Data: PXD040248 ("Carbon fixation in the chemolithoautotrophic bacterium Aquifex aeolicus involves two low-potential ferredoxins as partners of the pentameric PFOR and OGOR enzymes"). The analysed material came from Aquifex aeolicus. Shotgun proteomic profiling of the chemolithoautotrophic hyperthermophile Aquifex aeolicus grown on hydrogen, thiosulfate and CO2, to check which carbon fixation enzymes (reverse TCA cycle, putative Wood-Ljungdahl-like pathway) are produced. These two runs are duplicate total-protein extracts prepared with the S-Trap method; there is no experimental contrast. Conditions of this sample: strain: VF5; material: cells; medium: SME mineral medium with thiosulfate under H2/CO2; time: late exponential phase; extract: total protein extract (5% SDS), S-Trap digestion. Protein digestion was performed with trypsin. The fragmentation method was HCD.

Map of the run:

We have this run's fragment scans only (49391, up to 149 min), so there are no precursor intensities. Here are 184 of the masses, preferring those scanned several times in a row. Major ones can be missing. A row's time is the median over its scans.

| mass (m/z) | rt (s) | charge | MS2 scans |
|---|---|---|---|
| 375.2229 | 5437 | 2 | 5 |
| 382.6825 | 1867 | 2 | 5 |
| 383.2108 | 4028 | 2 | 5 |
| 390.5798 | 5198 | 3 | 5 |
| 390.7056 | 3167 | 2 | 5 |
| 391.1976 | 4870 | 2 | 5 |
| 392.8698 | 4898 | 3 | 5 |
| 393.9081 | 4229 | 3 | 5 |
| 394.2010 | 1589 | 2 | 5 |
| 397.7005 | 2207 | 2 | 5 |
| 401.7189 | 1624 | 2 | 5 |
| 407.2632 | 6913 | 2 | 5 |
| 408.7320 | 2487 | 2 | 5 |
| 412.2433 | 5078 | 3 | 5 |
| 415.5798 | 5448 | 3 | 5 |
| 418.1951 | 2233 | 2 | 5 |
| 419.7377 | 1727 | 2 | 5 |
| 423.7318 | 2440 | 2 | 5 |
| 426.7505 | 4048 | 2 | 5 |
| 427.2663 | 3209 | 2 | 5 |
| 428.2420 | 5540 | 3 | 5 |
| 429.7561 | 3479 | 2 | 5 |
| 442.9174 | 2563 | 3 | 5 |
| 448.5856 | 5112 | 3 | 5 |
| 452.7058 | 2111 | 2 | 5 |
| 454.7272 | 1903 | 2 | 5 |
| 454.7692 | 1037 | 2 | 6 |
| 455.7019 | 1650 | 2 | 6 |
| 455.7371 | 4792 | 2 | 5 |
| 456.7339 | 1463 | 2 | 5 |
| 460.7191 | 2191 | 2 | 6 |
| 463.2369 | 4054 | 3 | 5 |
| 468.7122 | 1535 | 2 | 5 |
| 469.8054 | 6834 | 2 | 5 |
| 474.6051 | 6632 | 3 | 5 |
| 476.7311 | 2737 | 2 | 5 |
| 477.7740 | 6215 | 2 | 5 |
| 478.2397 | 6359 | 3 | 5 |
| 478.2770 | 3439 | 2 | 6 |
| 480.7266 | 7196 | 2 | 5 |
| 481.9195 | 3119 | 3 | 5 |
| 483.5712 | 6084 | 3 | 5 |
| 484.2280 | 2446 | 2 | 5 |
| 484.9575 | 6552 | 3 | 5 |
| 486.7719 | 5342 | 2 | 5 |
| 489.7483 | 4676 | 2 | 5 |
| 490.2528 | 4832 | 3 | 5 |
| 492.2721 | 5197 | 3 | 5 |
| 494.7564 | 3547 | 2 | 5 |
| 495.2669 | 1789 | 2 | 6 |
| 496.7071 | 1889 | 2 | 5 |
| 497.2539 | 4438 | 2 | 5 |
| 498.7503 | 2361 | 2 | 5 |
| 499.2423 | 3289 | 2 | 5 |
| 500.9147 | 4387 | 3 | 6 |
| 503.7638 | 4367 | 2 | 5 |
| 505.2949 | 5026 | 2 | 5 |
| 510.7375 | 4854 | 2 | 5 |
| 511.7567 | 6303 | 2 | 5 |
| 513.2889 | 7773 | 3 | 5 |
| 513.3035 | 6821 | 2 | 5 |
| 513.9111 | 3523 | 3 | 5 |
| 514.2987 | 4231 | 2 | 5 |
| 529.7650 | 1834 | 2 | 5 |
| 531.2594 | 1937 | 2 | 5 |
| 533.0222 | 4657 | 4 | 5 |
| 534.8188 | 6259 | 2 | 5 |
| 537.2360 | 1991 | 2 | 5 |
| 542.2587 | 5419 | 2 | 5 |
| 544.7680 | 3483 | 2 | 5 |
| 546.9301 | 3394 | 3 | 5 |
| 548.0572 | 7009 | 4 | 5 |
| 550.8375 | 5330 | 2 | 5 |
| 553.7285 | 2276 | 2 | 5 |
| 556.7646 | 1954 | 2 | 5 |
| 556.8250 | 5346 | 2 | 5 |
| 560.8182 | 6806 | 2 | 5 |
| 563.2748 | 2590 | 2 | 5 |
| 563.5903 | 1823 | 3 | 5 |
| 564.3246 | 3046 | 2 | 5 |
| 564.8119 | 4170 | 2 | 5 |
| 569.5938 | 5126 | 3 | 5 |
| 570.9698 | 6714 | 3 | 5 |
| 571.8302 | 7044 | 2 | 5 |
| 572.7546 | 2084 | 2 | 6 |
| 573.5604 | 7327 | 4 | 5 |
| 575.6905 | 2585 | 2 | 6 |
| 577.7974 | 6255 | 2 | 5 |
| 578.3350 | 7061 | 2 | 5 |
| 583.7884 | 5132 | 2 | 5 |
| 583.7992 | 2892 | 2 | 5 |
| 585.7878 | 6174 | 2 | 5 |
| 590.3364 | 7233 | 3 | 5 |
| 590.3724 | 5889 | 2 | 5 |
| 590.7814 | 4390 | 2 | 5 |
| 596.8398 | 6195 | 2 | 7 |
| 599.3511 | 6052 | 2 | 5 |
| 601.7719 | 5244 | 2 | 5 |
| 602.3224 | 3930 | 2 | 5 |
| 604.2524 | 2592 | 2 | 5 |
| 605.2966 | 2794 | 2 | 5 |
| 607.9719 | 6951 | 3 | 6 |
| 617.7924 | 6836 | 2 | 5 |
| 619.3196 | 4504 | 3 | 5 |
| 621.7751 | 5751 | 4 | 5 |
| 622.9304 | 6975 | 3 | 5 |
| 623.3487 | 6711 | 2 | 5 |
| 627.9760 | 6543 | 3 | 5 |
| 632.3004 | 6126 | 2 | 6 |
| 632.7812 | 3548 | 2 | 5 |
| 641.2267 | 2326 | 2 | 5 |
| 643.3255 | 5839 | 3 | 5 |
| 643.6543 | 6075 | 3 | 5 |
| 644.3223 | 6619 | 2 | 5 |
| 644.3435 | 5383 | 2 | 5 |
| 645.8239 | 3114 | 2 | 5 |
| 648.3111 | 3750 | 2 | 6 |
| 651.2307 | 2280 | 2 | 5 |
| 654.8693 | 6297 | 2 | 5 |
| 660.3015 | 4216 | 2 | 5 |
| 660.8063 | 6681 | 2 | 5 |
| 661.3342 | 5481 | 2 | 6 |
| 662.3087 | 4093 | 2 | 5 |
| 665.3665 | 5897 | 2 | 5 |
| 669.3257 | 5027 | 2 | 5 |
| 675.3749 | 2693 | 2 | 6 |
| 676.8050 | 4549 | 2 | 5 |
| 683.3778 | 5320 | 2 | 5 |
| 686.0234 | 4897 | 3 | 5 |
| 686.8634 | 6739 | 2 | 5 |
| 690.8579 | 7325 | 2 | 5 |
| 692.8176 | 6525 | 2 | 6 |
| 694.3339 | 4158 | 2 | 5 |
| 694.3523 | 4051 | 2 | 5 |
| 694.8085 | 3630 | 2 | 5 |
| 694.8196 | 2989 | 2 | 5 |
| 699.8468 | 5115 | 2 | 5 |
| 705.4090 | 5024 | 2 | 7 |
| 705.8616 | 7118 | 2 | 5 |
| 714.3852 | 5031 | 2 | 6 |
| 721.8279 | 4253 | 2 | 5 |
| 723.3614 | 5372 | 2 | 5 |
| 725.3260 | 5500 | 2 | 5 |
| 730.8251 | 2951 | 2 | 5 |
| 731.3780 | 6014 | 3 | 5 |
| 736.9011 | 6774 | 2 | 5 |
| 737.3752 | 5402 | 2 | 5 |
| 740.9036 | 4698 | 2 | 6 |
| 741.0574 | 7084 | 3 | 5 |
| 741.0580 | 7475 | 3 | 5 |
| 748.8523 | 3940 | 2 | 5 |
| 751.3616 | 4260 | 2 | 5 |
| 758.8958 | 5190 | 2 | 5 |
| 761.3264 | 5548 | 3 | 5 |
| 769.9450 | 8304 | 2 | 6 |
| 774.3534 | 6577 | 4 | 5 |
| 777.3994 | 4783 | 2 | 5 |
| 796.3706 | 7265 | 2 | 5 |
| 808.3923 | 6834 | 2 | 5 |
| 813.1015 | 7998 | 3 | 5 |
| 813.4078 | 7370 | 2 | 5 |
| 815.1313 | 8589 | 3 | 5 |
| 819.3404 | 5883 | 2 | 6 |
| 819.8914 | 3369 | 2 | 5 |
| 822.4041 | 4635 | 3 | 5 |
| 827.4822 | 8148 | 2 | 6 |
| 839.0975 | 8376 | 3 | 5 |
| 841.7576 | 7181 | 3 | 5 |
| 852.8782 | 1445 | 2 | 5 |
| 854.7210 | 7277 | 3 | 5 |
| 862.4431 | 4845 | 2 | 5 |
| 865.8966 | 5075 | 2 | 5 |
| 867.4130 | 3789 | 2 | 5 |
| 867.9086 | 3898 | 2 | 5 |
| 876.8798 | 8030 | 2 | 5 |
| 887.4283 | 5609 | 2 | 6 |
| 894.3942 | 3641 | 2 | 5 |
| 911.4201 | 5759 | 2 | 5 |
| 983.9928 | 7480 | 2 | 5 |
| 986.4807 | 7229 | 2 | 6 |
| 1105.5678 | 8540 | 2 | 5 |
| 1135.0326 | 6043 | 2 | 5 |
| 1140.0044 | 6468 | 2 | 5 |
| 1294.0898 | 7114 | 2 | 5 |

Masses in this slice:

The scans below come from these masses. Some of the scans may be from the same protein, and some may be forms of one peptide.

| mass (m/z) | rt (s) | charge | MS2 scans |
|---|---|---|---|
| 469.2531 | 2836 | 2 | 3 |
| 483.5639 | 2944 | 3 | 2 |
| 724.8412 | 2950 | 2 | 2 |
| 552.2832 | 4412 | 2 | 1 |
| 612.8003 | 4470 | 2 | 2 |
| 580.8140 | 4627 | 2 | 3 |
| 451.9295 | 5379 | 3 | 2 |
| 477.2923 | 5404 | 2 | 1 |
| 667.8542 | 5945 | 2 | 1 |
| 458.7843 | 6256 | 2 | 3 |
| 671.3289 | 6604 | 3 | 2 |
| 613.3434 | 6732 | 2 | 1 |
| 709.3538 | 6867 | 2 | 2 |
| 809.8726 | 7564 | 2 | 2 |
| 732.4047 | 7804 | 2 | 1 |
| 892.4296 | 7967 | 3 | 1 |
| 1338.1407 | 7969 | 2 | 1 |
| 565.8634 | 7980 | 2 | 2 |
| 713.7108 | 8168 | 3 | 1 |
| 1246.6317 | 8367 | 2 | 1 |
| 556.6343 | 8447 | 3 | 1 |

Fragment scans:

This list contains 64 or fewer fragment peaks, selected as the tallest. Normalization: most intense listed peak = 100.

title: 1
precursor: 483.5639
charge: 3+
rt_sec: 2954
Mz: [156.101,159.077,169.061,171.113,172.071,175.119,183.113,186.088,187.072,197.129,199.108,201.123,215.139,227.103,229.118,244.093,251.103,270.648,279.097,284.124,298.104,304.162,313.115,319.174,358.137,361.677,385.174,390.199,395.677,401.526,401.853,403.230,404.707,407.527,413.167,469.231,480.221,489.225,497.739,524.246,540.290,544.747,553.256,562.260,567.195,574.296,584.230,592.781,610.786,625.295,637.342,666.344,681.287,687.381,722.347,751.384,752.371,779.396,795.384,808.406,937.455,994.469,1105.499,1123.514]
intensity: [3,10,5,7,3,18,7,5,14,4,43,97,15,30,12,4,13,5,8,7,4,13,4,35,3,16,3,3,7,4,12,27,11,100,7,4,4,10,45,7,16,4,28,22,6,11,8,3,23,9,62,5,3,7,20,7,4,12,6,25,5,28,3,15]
Fragment matches:
m/z 159.077: internal EG-CO
m/z 169.061: internal EG-H2O
m/z 172.071: internal GN
m/z 175.119: y1
m/z 187.072: internal EG
m/z 199.108: internal PE-CO
m/z 201.123: a2
m/z 227.103: internal PE
m/z 229.118: b2
m/z 244.093: internal GEG
m/z 270.648: y4++
m/z 284.124: internal PEG
m/z 304.162: y2
m/z 319.174: y5++
m/z 358.137: internal GEGN
m/z 403.230: y3
m/z 404.707: y7++
m/z 407.527: y11+++
m/z 413.167: internal PEGE
m/z 469.231: y8++
m/z 489.225: y9-NH3++
m/z 497.739: y9++
m/z 540.290: y4
m/z 553.256: y10-H2O++
m/z 562.260: y10++
m/z 584.230: internal PEGEGN
m/z 610.786: y11++
m/z 637.342: y5
m/z 751.384: y6
m/z 808.406: y7
m/z 937.455: y8
m/z 994.469: y9
m/z 1105.499: y10-H2O
m/z 1123.514: y10
Best candidate: DLPEGEGNPHVER
Reliability: 99%
Protein: Ribosome-binding ATPase YchF (ychF, O66865)

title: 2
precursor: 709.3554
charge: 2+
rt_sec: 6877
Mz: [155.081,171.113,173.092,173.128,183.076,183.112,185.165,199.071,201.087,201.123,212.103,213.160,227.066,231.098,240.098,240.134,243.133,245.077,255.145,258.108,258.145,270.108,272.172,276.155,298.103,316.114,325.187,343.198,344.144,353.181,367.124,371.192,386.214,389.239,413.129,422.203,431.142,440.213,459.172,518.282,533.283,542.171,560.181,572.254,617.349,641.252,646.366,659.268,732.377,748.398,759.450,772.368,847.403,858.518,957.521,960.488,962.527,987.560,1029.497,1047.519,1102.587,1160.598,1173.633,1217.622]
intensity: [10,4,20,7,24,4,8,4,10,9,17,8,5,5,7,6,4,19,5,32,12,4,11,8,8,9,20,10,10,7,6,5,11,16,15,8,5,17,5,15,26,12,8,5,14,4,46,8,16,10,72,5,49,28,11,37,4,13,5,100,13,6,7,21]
Fragment matches:
m/z 171.113: internal GL
m/z 173.092: a2
m/z 173.128: internal LS-CO
m/z 183.076: b2-H2O
m/z 183.112: internal LS-H2O
m/z 201.087: b2
m/z 201.123: internal LS
m/z 240.098: b3-H2O
m/z 243.133: internal EL
m/z 258.108: b3
m/z 258.145: y2-H2O
m/z 276.155: y2
m/z 343.198: a4
m/z 344.144: internal LDD
m/z 353.181: b4-H2O
m/z 371.192: b4
m/z 389.239: y3
m/z 440.213: b5-H2O
m/z 459.172: internal DDVE
m/z 518.282: y4
m/z 617.349: y5
m/z 732.377: y6
m/z 847.403: y7
m/z 960.488: y8
m/z 1047.519: y9
m/z 1160.598: y10
m/z 1217.622: y11
Best candidate: EAGLSLDDVELEK
Reliability: 99%
Protein: ATP-dependent Clp protease ATP-binding subunit ClpX (clpX, O67356)

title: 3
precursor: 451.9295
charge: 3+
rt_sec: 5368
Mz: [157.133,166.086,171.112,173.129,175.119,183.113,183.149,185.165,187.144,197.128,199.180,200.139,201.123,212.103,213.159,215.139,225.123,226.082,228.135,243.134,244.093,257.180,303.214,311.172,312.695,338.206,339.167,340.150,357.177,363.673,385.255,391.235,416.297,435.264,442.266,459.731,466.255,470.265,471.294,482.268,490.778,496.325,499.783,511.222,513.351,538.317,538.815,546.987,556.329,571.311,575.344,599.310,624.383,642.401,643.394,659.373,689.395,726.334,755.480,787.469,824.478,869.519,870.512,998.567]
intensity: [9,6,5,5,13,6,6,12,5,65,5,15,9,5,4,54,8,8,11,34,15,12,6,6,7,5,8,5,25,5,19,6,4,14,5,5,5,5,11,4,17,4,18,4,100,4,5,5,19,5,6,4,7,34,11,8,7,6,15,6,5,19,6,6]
Fragment matches:
m/z 200.139: y3-NH3++
m/z 215.139: a2
m/z 225.123: b2-H2O
m/z 226.082: internal EN-H2O
m/z 228.135: internal NL
m/z 243.134: b2
m/z 244.093: internal EN
m/z 257.180: y4++
m/z 303.214: y2
m/z 312.695: y5-H2O++
m/z 338.206: b3-H2O
m/z 339.167: internal LEN-H2O
m/z 357.177: internal LEN
m/z 416.297: y3
m/z 435.264: y7++
m/z 470.265: internal ILEN
m/z 490.778: y8-H2O++
m/z 496.325: y4-NH3
m/z 499.783: y8++
m/z 513.351: y4
m/z 556.329: y9++
m/z 571.311: a5
m/z 599.310: b5
m/z 624.383: y5-H2O
m/z 642.401: y5
m/z 755.480: y6
m/z 869.519: y7
m/z 998.567: y8
Best candidate: EILENLEPIRK
Reliability: 99%
Protein: Ribosome-binding ATPase YchF (ychF, O66865)

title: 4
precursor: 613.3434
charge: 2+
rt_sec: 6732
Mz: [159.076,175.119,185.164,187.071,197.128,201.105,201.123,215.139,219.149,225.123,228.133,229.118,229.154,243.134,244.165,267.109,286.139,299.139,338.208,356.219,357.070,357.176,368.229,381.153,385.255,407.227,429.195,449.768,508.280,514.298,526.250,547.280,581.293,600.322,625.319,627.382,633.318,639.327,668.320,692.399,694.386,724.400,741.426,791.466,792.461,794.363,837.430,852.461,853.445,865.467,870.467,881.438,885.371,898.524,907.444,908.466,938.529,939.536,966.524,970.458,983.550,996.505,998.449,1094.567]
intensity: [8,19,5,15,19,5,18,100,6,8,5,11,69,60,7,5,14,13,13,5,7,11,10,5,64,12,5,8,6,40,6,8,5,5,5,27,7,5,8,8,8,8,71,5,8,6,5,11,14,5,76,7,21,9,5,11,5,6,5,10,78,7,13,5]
Relative to scan 3, the neutral mass is about 128.09 Da lighter. The peaks in common include scan 3's b2. Moved by the same mass: scan 3's y2 to 175.119 (y1 here), y4 to 385.255 (y3 here), y5 to 514.298 (y4 here), y6 to 627.382 (y5 here), y7 to 741.426 (y6 here).
Fragment matches:
m/z 175.119: y1
m/z 215.139: a2
m/z 225.123: b2-H2O
m/z 228.133: internal NL
m/z 243.134: b2
m/z 338.208: b3-H2O
m/z 356.219: b3
m/z 357.176: internal LEN
m/z 368.229: y3-NH3
m/z 385.255: y3
m/z 514.298: y4
m/z 581.293: b5-H2O
m/z 627.382: y5
m/z 724.400: y6-NH3
m/z 741.426: y6
m/z 852.461: y7-H2O
m/z 853.445: y7-NH3
m/z 870.467: y7
m/z 966.524: y8-NH3
m/z 983.550: y8
Best candidate: EILENLEPIR
Reliability: 99%
Protein: Ribosome-binding ATPase YchF (ychF, O66865)

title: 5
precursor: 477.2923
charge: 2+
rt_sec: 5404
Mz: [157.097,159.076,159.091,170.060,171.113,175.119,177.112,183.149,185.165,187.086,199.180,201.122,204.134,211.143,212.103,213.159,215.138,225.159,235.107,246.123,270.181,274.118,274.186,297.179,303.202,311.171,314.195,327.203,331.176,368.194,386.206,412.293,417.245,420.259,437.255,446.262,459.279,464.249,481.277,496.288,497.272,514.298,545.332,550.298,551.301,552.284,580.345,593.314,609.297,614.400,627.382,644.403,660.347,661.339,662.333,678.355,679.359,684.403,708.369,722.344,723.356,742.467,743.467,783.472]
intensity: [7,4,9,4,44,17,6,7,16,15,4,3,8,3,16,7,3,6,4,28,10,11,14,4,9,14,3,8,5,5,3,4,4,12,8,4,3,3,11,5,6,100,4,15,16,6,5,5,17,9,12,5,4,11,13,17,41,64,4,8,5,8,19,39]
Fragment matches:
m/z 171.113: b2
m/z 204.134: y2
m/z 270.181: b3
m/z 303.202: y3
m/z 311.171: internal PNV
m/z 314.195: y6++
m/z 327.203: b4
m/z 368.194: internal PNVG
m/z 417.245: y4
m/z 497.272: y5-NH3
m/z 514.298: y5
m/z 627.382: y6
m/z 684.403: y7
m/z 783.472: y8
Best candidate: GIVGLPNVGK
Reliability: 99%
Protein: Ribosome-binding ATPase YchF (ychF, O66865)

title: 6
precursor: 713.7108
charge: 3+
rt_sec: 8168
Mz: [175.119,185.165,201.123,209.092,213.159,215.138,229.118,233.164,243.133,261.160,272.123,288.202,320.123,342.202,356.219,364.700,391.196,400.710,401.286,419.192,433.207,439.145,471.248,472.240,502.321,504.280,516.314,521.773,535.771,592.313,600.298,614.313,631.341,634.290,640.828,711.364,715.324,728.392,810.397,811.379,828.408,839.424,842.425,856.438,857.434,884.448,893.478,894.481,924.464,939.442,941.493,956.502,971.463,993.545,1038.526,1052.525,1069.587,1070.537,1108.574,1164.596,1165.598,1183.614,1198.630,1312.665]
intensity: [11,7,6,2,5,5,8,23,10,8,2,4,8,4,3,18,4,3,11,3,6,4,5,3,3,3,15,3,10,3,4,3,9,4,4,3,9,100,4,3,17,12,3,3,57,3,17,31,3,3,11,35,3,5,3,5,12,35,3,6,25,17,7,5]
Fragment matches:
m/z 175.119: y1
m/z 185.165: internal LV-CO
m/z 201.123: internal DL-CO
m/z 213.159: internal LV
m/z 215.138: internal LE-CO
m/z 229.118: internal DL
m/z 243.133: internal LE
m/z 288.202: y2
m/z 342.202: internal DLL
m/z 356.219: internal LLE
m/z 364.700: y6++
m/z 401.286: y3
m/z 471.248: b8++
m/z 472.240: b4
m/z 516.314: y4
m/z 535.771: b9++
m/z 592.313: b10++
m/z 600.298: b5
m/z 614.313: y5-NH3
m/z 631.341: y5
m/z 711.364: y6-NH3
m/z 715.324: b6
m/z 728.392: y6
m/z 810.397: b7-H2O
m/z 811.379: b7-NH3
m/z 828.408: b7
m/z 839.424: y7-H2O
m/z 857.434: y7
m/z 924.464: b8-NH3
m/z 941.493: b8
m/z 956.502: y8
m/z 1052.525: b9-H2O
m/z 1069.587: y9
m/z 1070.537: b9
m/z 1165.598: b10-H2O
m/z 1183.614: b10
m/z 1198.630: y10
Best candidate: VDKEQDLLELVEPDDLIR
Reliability: 99%
Protein: ATP-dependent Clp protease ATP-binding subunit ClpX (clpX, O67356)
Probably mixed in: LFGDVPMYIELK (2+), giving b2 261.160, b4 433.207, y4 502.321, y7 893.478, y10 1164.596

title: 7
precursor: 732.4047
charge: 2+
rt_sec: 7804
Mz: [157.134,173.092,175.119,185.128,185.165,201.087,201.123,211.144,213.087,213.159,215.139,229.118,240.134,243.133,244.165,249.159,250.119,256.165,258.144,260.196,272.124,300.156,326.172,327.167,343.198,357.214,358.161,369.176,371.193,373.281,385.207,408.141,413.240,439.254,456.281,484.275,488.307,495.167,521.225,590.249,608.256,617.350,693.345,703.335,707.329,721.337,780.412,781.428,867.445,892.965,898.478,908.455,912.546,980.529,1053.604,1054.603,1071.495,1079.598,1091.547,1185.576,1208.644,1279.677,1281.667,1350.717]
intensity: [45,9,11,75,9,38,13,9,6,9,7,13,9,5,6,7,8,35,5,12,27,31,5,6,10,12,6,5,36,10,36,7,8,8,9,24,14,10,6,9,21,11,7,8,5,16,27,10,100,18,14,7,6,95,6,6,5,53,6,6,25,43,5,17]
Fragment matches:
m/z 157.134: a2
m/z 173.092: internal AE-CO
m/z 185.128: b2
m/z 185.165: internal VI-CO
m/z 201.087: internal AE
m/z 201.123: internal IS
m/z 213.159: internal VI
m/z 229.118: internal EV
m/z 256.165: b3
m/z 260.196: y2
m/z 272.124: internal AAE
m/z 300.156: internal AEV
m/z 357.214: a4
m/z 358.161: internal EDL
m/z 371.193: internal AAEV
m/z 373.281: y3
m/z 385.207: b4
m/z 408.141: internal YED
m/z 413.240: internal AEVI
m/z 456.281: a5
m/z 484.275: b5
m/z 488.307: y4
m/z 521.225: internal YEDL
m/z 617.350: y5
m/z 780.412: y6
m/z 867.445: y7
m/z 980.529: y8
m/z 1079.598: y9
m/z 1208.644: y10
m/z 1279.677: y11
m/z 1350.717: y12
Best candidate: IAAEVISYEDLIK
Reliability: 99%
Protein: Ribosome-binding ATPase YchF (ychF, O66865)

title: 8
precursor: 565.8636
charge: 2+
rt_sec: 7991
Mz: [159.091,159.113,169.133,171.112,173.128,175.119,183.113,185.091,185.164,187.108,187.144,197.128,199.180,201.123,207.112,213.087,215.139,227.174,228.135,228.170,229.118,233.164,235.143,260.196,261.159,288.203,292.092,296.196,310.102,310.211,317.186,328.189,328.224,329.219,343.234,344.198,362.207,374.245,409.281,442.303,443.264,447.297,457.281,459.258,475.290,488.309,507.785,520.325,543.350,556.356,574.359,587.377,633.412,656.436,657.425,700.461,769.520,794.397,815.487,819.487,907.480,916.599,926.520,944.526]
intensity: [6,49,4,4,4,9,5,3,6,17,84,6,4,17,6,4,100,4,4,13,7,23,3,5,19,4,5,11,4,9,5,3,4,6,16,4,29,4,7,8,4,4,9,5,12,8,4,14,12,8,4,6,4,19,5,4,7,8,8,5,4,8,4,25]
Fragment matches:
m/z 173.128: internal TV-CO
m/z 183.113: internal TV-H2O
m/z 187.144: a2
m/z 197.128: b2-H2O
m/z 199.180: internal LL-CO
m/z 201.123: internal TV
m/z 215.139: b2
m/z 227.174: internal LL
m/z 228.170: internal VK
m/z 233.164: internal LF-CO
m/z 261.159: internal LF
m/z 310.211: internal LLT-H2O
m/z 328.224: internal LLT
m/z 329.219: internal TVK
m/z 343.234: y3
m/z 344.198: b3-H2O
m/z 362.207: b3
m/z 374.245: internal LFL
m/z 442.303: y4
m/z 447.297: a4
m/z 457.281: b4-H2O
m/z 475.290: b4
m/z 543.350: y5
m/z 656.436: y6
m/z 769.520: y7
Best candidate: TLFLLTVKPV
Reliability: 99%
Protein: Ribosome-binding ATPase YchF (ychF, O66865)

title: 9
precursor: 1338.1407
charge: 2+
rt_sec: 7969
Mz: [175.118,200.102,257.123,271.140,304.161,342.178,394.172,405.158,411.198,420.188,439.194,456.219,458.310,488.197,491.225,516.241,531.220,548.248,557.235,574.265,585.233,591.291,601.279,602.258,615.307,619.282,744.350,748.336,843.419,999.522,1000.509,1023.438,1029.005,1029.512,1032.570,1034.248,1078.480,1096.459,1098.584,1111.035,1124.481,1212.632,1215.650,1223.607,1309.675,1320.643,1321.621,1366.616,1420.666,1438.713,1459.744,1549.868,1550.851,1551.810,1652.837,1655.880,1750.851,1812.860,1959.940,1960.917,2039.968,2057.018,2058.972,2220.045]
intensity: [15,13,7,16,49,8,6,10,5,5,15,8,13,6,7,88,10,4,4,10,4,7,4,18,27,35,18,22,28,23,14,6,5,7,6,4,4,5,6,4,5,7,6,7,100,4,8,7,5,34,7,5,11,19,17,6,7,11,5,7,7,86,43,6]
Fragment matches:
m/z 175.118: y1
m/z 200.102: b2
m/z 257.123: internal AAN
m/z 271.140: b3
m/z 304.161: y2
m/z 342.178: b4
m/z 405.158: internal PFC[Carbamidomethyl]
m/z 420.188: internal AANY
m/z 439.194: b5-NH3
m/z 456.219: b5
m/z 516.241: y4
m/z 591.291: a6
m/z 601.279: b6-H2O
m/z 602.258: b6-NH3
m/z 615.307: y5
m/z 619.282: b6
m/z 744.350: y6
m/z 748.336: internal PFC[Carbamidomethyl]TIE
m/z 843.419: y7
m/z 999.522: y9
m/z 1023.438: b9
m/z 1029.005: y18++
m/z 1029.512: y18++ isotope
m/z 1098.584: y10
m/z 1124.481: b10
m/z 1212.632: y11
m/z 1309.675: y12
m/z 1366.616: b12
m/z 1438.713: y13
m/z 1551.810: y14
m/z 1652.837: y15
m/z 1812.860: y16
m/z 1959.940: y17
m/z 2039.968: y18-NH3
m/z 2057.018: y18
m/z 2220.045: y19
Best candidate: AQAANYPFC[Carbamidomethyl]TIEPNVGVVEVPDER
Reliability: 99%
Protein: Ribosome-binding ATPase YchF (ychF, O66865)

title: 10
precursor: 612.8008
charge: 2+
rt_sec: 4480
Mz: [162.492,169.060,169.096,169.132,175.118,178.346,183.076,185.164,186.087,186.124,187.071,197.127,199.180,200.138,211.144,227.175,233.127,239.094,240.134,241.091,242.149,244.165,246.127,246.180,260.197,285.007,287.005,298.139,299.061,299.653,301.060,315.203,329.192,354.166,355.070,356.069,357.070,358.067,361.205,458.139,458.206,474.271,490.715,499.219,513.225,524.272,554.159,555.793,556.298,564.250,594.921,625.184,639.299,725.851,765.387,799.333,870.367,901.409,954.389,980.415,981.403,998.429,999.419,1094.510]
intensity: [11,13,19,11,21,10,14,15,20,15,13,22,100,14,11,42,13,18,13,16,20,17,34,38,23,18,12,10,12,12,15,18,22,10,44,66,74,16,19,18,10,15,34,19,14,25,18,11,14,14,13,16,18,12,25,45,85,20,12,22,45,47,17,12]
Fragment matches:
m/z 199.180: a2
m/z 227.175: b2
m/z 246.180: y2
m/z 361.205: y3
m/z 490.715: y8-H2O++
m/z 524.272: y4
m/z 554.159: internal C[Carbamidomethyl]DYD
m/z 639.299: y5
m/z 799.333: y6
m/z 870.367: y7
m/z 980.415: y8-H2O
m/z 981.403: y8-NH3
m/z 998.429: y8
Best candidate: LLQAC[Carbamidomethyl]DYDVK
Reliability: 99%
Protein: ATP-dependent Clp protease ATP-binding subunit ClpX (clpX, O67356)

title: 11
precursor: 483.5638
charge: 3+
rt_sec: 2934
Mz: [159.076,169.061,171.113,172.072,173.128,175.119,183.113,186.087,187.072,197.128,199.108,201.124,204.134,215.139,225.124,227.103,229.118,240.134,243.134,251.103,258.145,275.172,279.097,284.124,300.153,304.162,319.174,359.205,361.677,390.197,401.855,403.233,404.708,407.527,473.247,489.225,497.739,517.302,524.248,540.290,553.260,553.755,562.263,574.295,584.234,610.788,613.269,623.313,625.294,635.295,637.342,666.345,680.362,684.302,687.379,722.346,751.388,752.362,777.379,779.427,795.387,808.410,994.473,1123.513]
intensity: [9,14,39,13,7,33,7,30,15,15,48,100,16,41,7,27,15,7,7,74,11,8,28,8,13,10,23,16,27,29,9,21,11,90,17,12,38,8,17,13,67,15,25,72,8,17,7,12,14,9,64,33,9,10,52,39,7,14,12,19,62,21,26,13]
The same precursor as scan 1 and at about the same time. Shared peaks include that scan's y7, y7++, y9, y9++, y10, y10++, y11++ and y11+++.
Fragment matches:
m/z 175.119: y1
m/z 201.124: a2
m/z 229.118: b2
m/z 284.124: internal PEG
m/z 304.162: y2
m/z 319.174: y5++
m/z 403.233: y3
m/z 404.708: y7++
m/z 407.527: y11+++
m/z 489.225: y9-NH3++
m/z 497.739: y9++
m/z 540.290: y4
m/z 553.260: y10-H2O++
m/z 553.755: y10-NH3++
m/z 562.263: y10++
m/z 584.234: internal PEGEGN
m/z 610.788: y11++
m/z 637.342: y5
m/z 751.388: y6
m/z 808.410: y7
m/z 994.473: y9
m/z 1123.513: y10
Best candidate: DLPEGEGNPHVER
Reliability: 99%
Protein: Ribosome-binding ATPase YchF (ychF, O66865)
Probably mixed in: DYITNPSR (2+), giving b2 279.097, y3 359.205, y4 473.247, y5 574.295, y6 687.379

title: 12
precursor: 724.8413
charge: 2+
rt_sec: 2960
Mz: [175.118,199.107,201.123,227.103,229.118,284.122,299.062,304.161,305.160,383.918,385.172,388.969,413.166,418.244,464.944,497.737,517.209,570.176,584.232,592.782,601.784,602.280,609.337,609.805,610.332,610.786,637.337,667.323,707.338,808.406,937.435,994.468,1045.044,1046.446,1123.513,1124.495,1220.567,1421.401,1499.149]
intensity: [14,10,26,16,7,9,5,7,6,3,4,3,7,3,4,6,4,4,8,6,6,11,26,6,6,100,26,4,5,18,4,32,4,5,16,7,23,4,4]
Same neutral mass as scan 11, in a different charge state and at about the same time. Shared peaks include that scan's y1, y2, y5, y7, y9, y9++, y10 and y11++.
Fragment matches:
m/z 175.118: y1
m/z 199.107: internal PE-CO
m/z 201.123: a2
m/z 227.103: internal PE
m/z 229.118: b2
m/z 284.122: internal PEG
m/z 304.161: y2
m/z 413.166: internal PEGE
m/z 497.737: y9++
m/z 584.232: internal PEGEGN
m/z 601.784: y11-H2O++
m/z 602.280: y11-NH3++
m/z 610.786: y11++
m/z 637.337: y5
m/z 667.323: y12++
m/z 808.406: y7
m/z 937.435: y8
m/z 994.468: y9
m/z 1046.446: b10
m/z 1123.513: y10
m/z 1220.567: y11
Best candidate: DLPEGEGNPHVER
Reliability: 99%
Protein: Ribosome-binding ATPase YchF (ychF, O66865)

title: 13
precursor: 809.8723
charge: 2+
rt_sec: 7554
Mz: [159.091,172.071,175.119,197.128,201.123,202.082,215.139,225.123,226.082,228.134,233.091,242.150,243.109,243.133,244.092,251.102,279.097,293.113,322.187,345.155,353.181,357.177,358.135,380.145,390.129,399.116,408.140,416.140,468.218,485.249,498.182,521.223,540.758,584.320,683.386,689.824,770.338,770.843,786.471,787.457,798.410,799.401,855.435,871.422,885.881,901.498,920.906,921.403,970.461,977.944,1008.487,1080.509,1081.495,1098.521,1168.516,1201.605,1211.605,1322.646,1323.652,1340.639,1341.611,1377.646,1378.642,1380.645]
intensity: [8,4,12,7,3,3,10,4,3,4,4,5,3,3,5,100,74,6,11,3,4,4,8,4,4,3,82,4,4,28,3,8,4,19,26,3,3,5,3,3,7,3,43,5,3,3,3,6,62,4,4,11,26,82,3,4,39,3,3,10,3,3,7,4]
Fragment matches:
m/z 175.119: y1
m/z 215.139: internal EI-CO
m/z 225.123: internal EI-H2O
m/z 242.150: internal IQ
m/z 243.133: internal EI
m/z 244.092: internal QD
m/z 251.102: a2
m/z 279.097: b2
m/z 293.113: internal YE
m/z 322.187: y2
m/z 357.177: internal IQD
m/z 380.145: a3
m/z 390.129: b3-H2O
m/z 408.140: b3
m/z 416.140: internal QDGD
m/z 485.249: y3
m/z 521.223: b4
m/z 540.758: y9-H2O++
m/z 584.320: y4
m/z 683.386: y5
m/z 798.410: y6
m/z 855.435: y7
m/z 970.461: y8
m/z 1080.509: y9-H2O
m/z 1081.495: y9-NH3
m/z 1098.521: y9
m/z 1211.605: y10
m/z 1322.646: y11-H2O
m/z 1323.652: y11-H2O isotope
m/z 1340.639: y11
Best candidate: DYEIQDGDVVYFR
Reliability: 99%
Protein: Ribosome-binding ATPase YchF (ychF, O66865)

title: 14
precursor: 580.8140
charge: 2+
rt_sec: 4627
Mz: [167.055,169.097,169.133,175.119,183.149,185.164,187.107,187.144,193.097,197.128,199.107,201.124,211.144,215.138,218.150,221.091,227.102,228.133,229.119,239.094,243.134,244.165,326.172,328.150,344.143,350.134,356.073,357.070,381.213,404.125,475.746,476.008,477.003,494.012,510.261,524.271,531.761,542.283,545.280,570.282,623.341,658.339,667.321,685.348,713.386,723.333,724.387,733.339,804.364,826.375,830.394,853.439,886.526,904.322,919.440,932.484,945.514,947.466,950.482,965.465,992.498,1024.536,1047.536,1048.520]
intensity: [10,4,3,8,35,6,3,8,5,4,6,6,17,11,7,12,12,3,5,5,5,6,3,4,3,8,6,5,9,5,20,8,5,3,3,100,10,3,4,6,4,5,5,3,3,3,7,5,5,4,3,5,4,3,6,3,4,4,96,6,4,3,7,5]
Fragment matches:
m/z 183.149: a2
m/z 187.144: internal TL-CO
m/z 197.128: internal TL-H2O
m/z 199.107: internal PE-CO
m/z 201.124: y2-NH3
m/z 211.144: b2
m/z 215.138: internal TL
m/z 218.150: y2
m/z 227.102: internal PE
m/z 243.134: internal LE
m/z 328.150: internal PET
m/z 381.213: y3
m/z 475.746: y8++
m/z 510.261: y4
m/z 524.271: y9++
m/z 570.282: internal PETLE
m/z 623.341: y5
m/z 724.387: y6
m/z 733.339: internal PETLEY
m/z 950.482: y8
m/z 1047.536: y9
Best candidate: LPPETLEYAK
Reliability: 99%
Protein: Ribosome-binding ATPase YchF (ychF, O66865)

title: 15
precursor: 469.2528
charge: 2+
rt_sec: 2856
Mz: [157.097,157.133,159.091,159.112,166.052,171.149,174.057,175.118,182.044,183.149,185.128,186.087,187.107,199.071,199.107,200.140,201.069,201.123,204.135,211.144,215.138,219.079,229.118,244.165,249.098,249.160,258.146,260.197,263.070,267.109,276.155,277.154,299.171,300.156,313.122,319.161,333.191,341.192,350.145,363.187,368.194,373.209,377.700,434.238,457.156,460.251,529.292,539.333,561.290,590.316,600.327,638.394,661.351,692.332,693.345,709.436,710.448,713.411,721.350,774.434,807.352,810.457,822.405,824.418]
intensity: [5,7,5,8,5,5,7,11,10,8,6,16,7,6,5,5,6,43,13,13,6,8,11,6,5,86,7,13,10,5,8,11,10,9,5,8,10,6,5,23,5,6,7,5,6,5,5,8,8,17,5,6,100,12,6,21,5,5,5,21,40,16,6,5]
Fragment matches:
m/z 249.160: a2
m/z 258.146: y2-H2O
m/z 276.155: y2
m/z 277.154: b2
m/z 299.171: internal IAN
m/z 363.187: y3
m/z 460.251: precursor-H2O++
m/z 590.316: y5
m/z 661.351: y6
m/z 774.434: y7
Best candidate: YIANISEK
Reliability: 98%
Protein: Ribosome-binding ATPase YchF (ychF, O66865)

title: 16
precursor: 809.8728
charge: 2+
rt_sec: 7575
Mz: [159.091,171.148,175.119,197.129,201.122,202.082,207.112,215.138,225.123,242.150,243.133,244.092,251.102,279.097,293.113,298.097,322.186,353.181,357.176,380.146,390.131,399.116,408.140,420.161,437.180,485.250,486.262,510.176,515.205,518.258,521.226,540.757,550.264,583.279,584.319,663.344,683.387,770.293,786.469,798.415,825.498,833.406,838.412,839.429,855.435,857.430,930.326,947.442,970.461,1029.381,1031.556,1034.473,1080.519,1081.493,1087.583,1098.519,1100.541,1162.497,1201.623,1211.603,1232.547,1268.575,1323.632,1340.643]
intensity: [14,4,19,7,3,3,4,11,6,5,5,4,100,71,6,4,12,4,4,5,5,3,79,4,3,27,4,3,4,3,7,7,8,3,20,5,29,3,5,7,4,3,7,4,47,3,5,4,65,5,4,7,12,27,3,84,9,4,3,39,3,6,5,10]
Same precursor as scan 13 and at about the same time. Recurring here: scan 13's y4, y5, y6, y7, y8, y9, y10 and y11.
Fragment matches:
m/z 175.119: y1
m/z 215.138: internal EI-CO
m/z 225.123: internal EI-H2O
m/z 242.150: internal IQ
m/z 243.133: internal EI
m/z 244.092: internal QD
m/z 251.102: a2
m/z 279.097: b2
m/z 293.113: internal YE
m/z 322.186: y2
m/z 357.176: internal IQD
m/z 380.146: a3
m/z 390.131: b3-H2O
m/z 408.140: b3
m/z 485.250: y3
m/z 521.226: b4
m/z 540.757: y9-H2O++
m/z 584.319: y4
m/z 683.387: y5
m/z 798.415: y6
m/z 838.412: y7-NH3
m/z 855.435: y7
m/z 970.461: y8
m/z 1080.519: y9-H2O
m/z 1081.493: y9-NH3
m/z 1098.519: y9
m/z 1211.603: y10
m/z 1340.643: y11
Best candidate: DYEIQDGDVVYFR
Reliability: 99%
Protein: Ribosome-binding ATPase YchF (ychF, O66865)

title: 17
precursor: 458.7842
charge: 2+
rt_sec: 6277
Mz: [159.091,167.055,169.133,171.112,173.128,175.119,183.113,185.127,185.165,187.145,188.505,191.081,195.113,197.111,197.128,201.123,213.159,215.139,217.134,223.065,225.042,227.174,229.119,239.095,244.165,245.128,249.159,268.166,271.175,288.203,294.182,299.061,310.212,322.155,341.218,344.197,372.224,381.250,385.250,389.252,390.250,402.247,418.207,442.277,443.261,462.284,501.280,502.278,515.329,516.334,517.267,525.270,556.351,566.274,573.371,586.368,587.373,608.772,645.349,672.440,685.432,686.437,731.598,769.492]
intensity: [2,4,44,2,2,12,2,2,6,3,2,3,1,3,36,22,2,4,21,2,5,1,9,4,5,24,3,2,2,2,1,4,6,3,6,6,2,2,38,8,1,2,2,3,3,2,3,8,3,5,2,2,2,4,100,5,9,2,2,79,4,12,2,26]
Fragment matches:
m/z 169.133: internal PV-CO
m/z 175.119: y1
m/z 185.127: internal IA
m/z 185.165: internal VI-CO
m/z 187.145: internal TL-CO
m/z 197.128: internal PV
m/z 213.159: internal VI
m/z 215.139: internal TL
m/z 217.134: a2
m/z 245.128: b2
m/z 271.175: y2-NH3
m/z 288.203: y2
m/z 310.212: internal PVI
m/z 344.197: b3
m/z 372.224: y3-NH3
m/z 381.250: internal PVIA
m/z 385.250: y7++
m/z 389.252: y3
m/z 442.277: y4-H2O
m/z 443.261: y4-NH3
m/z 556.351: y5-NH3
m/z 573.371: y5
m/z 672.440: y6
m/z 769.492: y7
Best candidate: FPVIATLR
Reliability: 99%
Protein: ATP-dependent Clp protease ATP-binding subunit ClpX (clpX, O67356)
Probably mixed in: DIVALINR (2+), giving b2 229.119, y3 402.247, y4 515.329, y5 586.368, y6 685.432

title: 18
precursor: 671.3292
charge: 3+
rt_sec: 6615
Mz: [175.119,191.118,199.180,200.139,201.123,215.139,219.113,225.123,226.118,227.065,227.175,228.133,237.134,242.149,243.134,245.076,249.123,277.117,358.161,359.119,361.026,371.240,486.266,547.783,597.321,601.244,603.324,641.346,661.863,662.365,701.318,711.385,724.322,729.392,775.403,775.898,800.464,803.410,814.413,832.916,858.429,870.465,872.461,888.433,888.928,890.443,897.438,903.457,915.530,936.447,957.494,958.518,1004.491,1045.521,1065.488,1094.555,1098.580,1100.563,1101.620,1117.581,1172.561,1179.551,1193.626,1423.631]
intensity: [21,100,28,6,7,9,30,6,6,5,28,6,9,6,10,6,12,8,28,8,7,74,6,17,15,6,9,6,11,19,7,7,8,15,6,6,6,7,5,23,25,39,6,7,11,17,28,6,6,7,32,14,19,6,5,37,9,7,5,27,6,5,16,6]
Fragment matches:
m/z 175.119: y1
m/z 191.118: a2
m/z 200.139: internal NI-CO
m/z 219.113: b2
m/z 227.065: internal ED-H2O
m/z 228.133: internal NI
m/z 237.134: internal VH
m/z 245.076: internal ED
m/z 249.123: internal FE-CO
m/z 277.117: internal FE
m/z 359.119: internal DEN
m/z 371.240: y3
m/z 486.266: y4
m/z 547.783: y10++
m/z 597.321: y11++
m/z 711.385: y7-H2O
m/z 729.392: y7
m/z 775.403: y14++
m/z 775.898: y14++ isotope
m/z 832.916: y15++
m/z 858.429: y8
m/z 888.433: y16-H2O++
m/z 888.928: y16-NH3++
m/z 897.438: y16++
m/z 957.494: y9
m/z 1094.555: y10
m/z 1193.626: y11
Best candidate: AFEDENIVHVEGSVDPVR
Reliability: 99%
Protein: Ribosome-binding ATPase YchF (ychF, O66865)

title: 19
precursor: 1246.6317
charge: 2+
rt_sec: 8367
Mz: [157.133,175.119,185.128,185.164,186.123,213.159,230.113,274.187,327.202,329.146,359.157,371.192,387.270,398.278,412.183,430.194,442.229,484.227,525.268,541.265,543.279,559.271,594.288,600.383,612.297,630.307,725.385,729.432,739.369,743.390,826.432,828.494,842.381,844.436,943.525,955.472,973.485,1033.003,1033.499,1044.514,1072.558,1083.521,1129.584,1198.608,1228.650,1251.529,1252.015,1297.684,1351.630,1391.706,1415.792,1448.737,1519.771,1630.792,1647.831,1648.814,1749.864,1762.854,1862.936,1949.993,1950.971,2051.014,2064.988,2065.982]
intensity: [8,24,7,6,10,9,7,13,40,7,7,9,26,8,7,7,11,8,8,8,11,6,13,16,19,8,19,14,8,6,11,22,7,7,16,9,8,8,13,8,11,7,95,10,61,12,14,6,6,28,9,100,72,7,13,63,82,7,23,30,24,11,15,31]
Fragment matches:
m/z 157.133: a2
m/z 175.119: y1
m/z 185.128: b2
m/z 185.164: internal VL-CO
m/z 213.159: internal VL
m/z 274.187: y2
m/z 327.202: internal NVL
m/z 359.157: internal ADAT
m/z 371.192: b4
m/z 387.270: y3
m/z 442.229: b5
m/z 525.268: b6-H2O
m/z 543.279: b6
m/z 600.383: y5
m/z 612.297: b7-H2O
m/z 630.307: b7
m/z 725.385: b8-H2O
m/z 729.432: y6
m/z 743.390: b8
m/z 826.432: b9-H2O
m/z 828.494: y7
m/z 844.436: b9
m/z 943.525: y8
m/z 955.472: b10-H2O
m/z 973.485: b10
m/z 1044.514: b11
m/z 1072.558: y9
m/z 1083.521: b12-H2O
m/z 1129.584: y10
m/z 1228.650: y11
m/z 1391.706: y12
m/z 1448.737: y13
m/z 1519.771: y14
m/z 1630.792: y15-H2O
m/z 1648.814: y15
m/z 1749.864: y16
m/z 1862.936: y17
m/z 1949.993: y18
m/z 2051.014: y19
Best candidate: AIADATSLTEAGYVGEDVENVLVR
Reliability: 99%
Protein: ATP-dependent Clp protease ATP-binding subunit ClpX (clpX, O67356)

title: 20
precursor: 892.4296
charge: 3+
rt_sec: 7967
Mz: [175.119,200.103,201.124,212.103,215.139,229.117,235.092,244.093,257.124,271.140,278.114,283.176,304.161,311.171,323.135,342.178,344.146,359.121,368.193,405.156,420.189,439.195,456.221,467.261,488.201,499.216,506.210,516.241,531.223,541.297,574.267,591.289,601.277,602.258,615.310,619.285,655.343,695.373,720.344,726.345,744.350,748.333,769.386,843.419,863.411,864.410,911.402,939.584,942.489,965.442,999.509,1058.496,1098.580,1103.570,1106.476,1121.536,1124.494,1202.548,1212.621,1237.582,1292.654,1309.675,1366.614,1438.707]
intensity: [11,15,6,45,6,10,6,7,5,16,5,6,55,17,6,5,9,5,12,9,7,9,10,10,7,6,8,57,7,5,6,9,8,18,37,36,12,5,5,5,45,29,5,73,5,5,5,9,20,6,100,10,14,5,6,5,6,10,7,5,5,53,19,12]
Same neutral mass as scan 9, in a different charge state and at about the same time. Recurring here: that scan's y5, y6, y7, y9, y10, y11, y12 and y13.
Fragment matches:
m/z 175.119: y1
m/z 200.103: b2
m/z 201.124: internal VE-CO
m/z 212.103: internal PN
m/z 215.139: internal TI
m/z 229.117: internal VE
m/z 257.124: internal AAN
m/z 271.140: b3
m/z 278.114: internal NY
m/z 304.161: y2
m/z 311.171: internal PNV
m/z 342.178: b4
m/z 368.193: internal PNVG
m/z 405.156: internal PFC[Carbamidomethyl]
m/z 420.189: internal AANY
m/z 439.195: b5-NH3
m/z 456.221: b5
m/z 467.261: internal PNVGV
m/z 499.216: y4-NH3
m/z 506.210: internal PFC[Carbamidomethyl]T
m/z 516.241: y4
m/z 591.289: a6
m/z 601.277: b6-H2O
m/z 602.258: b6-NH3
m/z 615.310: y5
m/z 619.285: b6
m/z 655.343: y12++
m/z 726.345: y6-H2O
m/z 744.350: y6
m/z 748.333: internal PFC[Carbamidomethyl]TIE
m/z 843.419: y7
m/z 863.411: b8
m/z 864.410: b8 isotope
m/z 942.489: y8
m/z 999.509: y9
m/z 1098.580: y10
m/z 1106.476: b10-H2O
m/z 1124.494: b10
m/z 1212.621: y11
m/z 1292.654: y12-NH3
m/z 1309.675: y12
m/z 1366.614: b12
m/z 1438.707: y13
Best candidate: AQAANYPFC[Carbamidomethyl]TIEPNVGVVEVPDER
Reliability: 99%
Protein: Ribosome-binding ATPase YchF (ychF, O66865)

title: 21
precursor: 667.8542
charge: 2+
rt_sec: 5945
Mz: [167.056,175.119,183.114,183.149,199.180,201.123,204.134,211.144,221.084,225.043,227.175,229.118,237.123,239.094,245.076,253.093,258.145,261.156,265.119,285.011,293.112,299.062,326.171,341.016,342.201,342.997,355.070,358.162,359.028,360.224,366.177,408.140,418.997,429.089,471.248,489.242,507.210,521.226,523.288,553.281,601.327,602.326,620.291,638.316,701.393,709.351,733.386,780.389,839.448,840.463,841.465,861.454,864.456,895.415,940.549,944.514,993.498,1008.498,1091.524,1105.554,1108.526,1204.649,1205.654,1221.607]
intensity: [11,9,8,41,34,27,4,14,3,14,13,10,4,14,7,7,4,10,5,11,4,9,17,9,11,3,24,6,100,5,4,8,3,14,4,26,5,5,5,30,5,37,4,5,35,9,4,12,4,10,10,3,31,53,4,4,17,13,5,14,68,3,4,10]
Fragment matches:
m/z 175.119: y1
m/z 199.180: a2
m/z 227.175: b2
m/z 342.201: b3
m/z 358.162: internal LDE
m/z 408.140: internal DEY
m/z 471.248: b4
m/z 489.242: y4
m/z 507.210: internal DEYV
m/z 521.226: internal LDEY
m/z 602.326: y5
m/z 701.393: y6
m/z 864.456: y7
m/z 993.498: y8
m/z 1108.526: y9
m/z 1221.607: y10
Best candidate: ILDEYVIGQER
Reliability: 99%
Protein: ATP-dependent Clp protease ATP-binding subunit ClpX (clpX, O67356)

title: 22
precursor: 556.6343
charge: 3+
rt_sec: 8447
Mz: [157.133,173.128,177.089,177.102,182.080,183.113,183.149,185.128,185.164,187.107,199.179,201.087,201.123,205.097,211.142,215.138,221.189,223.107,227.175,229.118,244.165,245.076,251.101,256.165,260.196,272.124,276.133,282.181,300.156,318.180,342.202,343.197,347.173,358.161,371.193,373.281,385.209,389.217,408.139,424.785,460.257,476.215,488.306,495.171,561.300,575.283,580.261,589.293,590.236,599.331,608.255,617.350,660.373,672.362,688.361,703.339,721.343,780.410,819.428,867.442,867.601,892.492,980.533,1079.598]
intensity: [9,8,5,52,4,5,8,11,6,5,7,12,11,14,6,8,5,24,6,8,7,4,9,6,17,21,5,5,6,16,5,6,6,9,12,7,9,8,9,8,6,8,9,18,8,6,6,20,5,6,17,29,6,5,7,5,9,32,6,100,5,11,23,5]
Against scan 7, this peptide measures about 204.09 Da heavier. Recurring here: that scan's y2, y3, y4, y5, y6, y7, y8 and y9. Shifted by that mass: scan 7's b2 to 389.217 (b4 here), b3 to 460.257 (b5 here), b4 to 589.293 (b6 here), b5 to 688.361 (b7 here).
Fragment matches:
m/z 157.133: internal IA-CO
m/z 173.128: internal IS-CO
m/z 177.102: a2
m/z 183.113: internal IS-H2O
m/z 185.128: internal IA
m/z 199.179: internal LI-CO
m/z 201.087: internal AE
m/z 201.123: internal IS
m/z 205.097: b2
m/z 223.107: internal SY-CO
m/z 227.175: internal LI
m/z 229.118: internal EV
m/z 245.076: internal ED
m/z 251.101: internal SY
m/z 256.165: internal IAA
m/z 260.196: y2
m/z 272.124: internal AAE
m/z 300.156: internal AEV
m/z 318.180: b3
m/z 342.202: internal EVI
m/z 358.161: internal EDL
m/z 371.193: internal AAEV
m/z 373.281: y3
m/z 385.209: internal IAAE
m/z 389.217: b4
m/z 408.139: internal YED
m/z 460.257: b5
m/z 488.306: y4
m/z 495.171: internal SYED
m/z 561.300: a6
m/z 589.293: b6
m/z 599.331: y5-H2O
m/z 617.350: y5
m/z 660.373: a7
m/z 688.361: b7
m/z 780.410: y6
m/z 867.442: y7
m/z 980.533: y8
m/z 1079.598: y9
Best candidate: GFIAAEVISYEDLIK
Reliability: 99%
Protein: Ribosome-binding ATPase YchF (ychF, O66865)

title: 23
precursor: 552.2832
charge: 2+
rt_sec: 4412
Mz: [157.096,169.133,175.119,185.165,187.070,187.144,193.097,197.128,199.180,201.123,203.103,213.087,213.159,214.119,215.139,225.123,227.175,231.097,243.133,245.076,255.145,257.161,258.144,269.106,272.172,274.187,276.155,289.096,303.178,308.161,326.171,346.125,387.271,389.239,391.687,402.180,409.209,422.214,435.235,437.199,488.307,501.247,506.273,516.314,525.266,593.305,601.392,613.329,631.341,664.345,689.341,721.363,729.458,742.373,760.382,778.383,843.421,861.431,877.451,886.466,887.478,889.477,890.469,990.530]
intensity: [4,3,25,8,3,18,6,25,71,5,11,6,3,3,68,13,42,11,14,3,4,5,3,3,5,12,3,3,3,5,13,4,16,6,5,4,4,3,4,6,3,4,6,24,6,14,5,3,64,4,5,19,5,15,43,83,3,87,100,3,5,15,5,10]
Fragment matches:
m/z 175.119: y1
m/z 185.165: internal LV-CO
m/z 203.103: internal TE-CO
m/z 213.087: internal TE-H2O
m/z 213.159: internal LV
m/z 215.139: a2
m/z 225.123: b2-H2O
m/z 231.097: internal TE
m/z 243.133: b2
m/z 245.076: internal ED
m/z 257.161: y2-NH3
m/z 274.187: y2
m/z 326.171: b3-H2O
m/z 346.125: internal TED
m/z 387.271: y3
m/z 422.214: y7-H2O++
m/z 516.314: y4
m/z 613.329: y5-H2O
m/z 631.341: y5
m/z 742.373: y6-H2O
m/z 760.382: y6
m/z 843.421: y7-H2O
m/z 861.431: y7
Best candidate: ELTEDELVR
Reliability: 99%
Protein: ATP-dependent Clp protease ATP-binding subunit ClpX (clpX, O67356)
Probably mixed in: LIVGGASAYPR (2+), giving b2 227.175, y2 272.172, y3 435.235, y4 506.273, y5 593.305, y6 664.345, y7 721.363, y8 778.383, y9 877.451, y10 990.530

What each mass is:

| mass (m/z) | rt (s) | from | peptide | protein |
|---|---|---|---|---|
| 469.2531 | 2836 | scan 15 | YIANISEK | ychF |
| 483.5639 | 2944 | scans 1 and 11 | DLPEGEGNPHVER | ychF |
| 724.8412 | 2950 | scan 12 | DLPEGEGNPHVER | ychF |
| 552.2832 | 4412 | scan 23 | ELTEDELVR | clpX |
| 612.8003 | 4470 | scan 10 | LLQAC[Carbamidomethyl]DYDVK | clpX |
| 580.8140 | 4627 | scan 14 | LPPETLEYAK | ychF |
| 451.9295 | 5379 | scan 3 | EILENLEPIRK | ychF |
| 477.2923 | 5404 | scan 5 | GIVGLPNVGK | ychF |
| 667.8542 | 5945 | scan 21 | ILDEYVIGQER | clpX |
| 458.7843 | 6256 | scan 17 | FPVIATLR | clpX |
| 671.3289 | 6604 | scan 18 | AFEDENIVHVEGSVDPVR | ychF |
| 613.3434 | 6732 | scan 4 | EILENLEPIR | ychF |
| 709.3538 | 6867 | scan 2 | EAGLSLDDVELEK | clpX |
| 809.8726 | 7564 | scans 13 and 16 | DYEIQDGDVVYFR | ychF |
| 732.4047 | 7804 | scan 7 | IAAEVISYEDLIK | ychF |
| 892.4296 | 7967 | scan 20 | AQAANYPFC[Carbamidomethyl]TIEPNVGVVEVPDER | ychF |
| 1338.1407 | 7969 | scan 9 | AQAANYPFC[Carbamidomethyl]TIEPNVGVVEVPDER | ychF |
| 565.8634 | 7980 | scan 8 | TLFLLTVKPV | ychF |
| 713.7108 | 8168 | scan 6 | VDKEQDLLELVEPDDLIR | clpX |
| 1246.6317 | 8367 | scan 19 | AIADATSLTEAGYVGEDVENVLVR | clpX |
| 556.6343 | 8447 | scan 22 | GFIAAEVISYEDLIK | ychF |

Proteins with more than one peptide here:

- Scans 1, 3, 4, 5, 7, 8, 9, 11, 12, 13, 14, 15, 16, 18, 20 and 22: 12 peptides of Ribosome-binding ATPase YchF (ychF, O66865). These scans cover residues 6-15, 28-51, 107-124, 171-181, 186-195, 197-206, 208-228, 322-336 and 355-367 of its 370 residues.
- Scans 2, 6, 10, 17, 19, 21 and 23: 7 peptides of ATP-dependent Clp protease ATP-binding subunit ClpX (clpX, O67356). These scans cover residues 68-78, 98-110, 139-172, 275-292 and 303-319 of its 412 residues.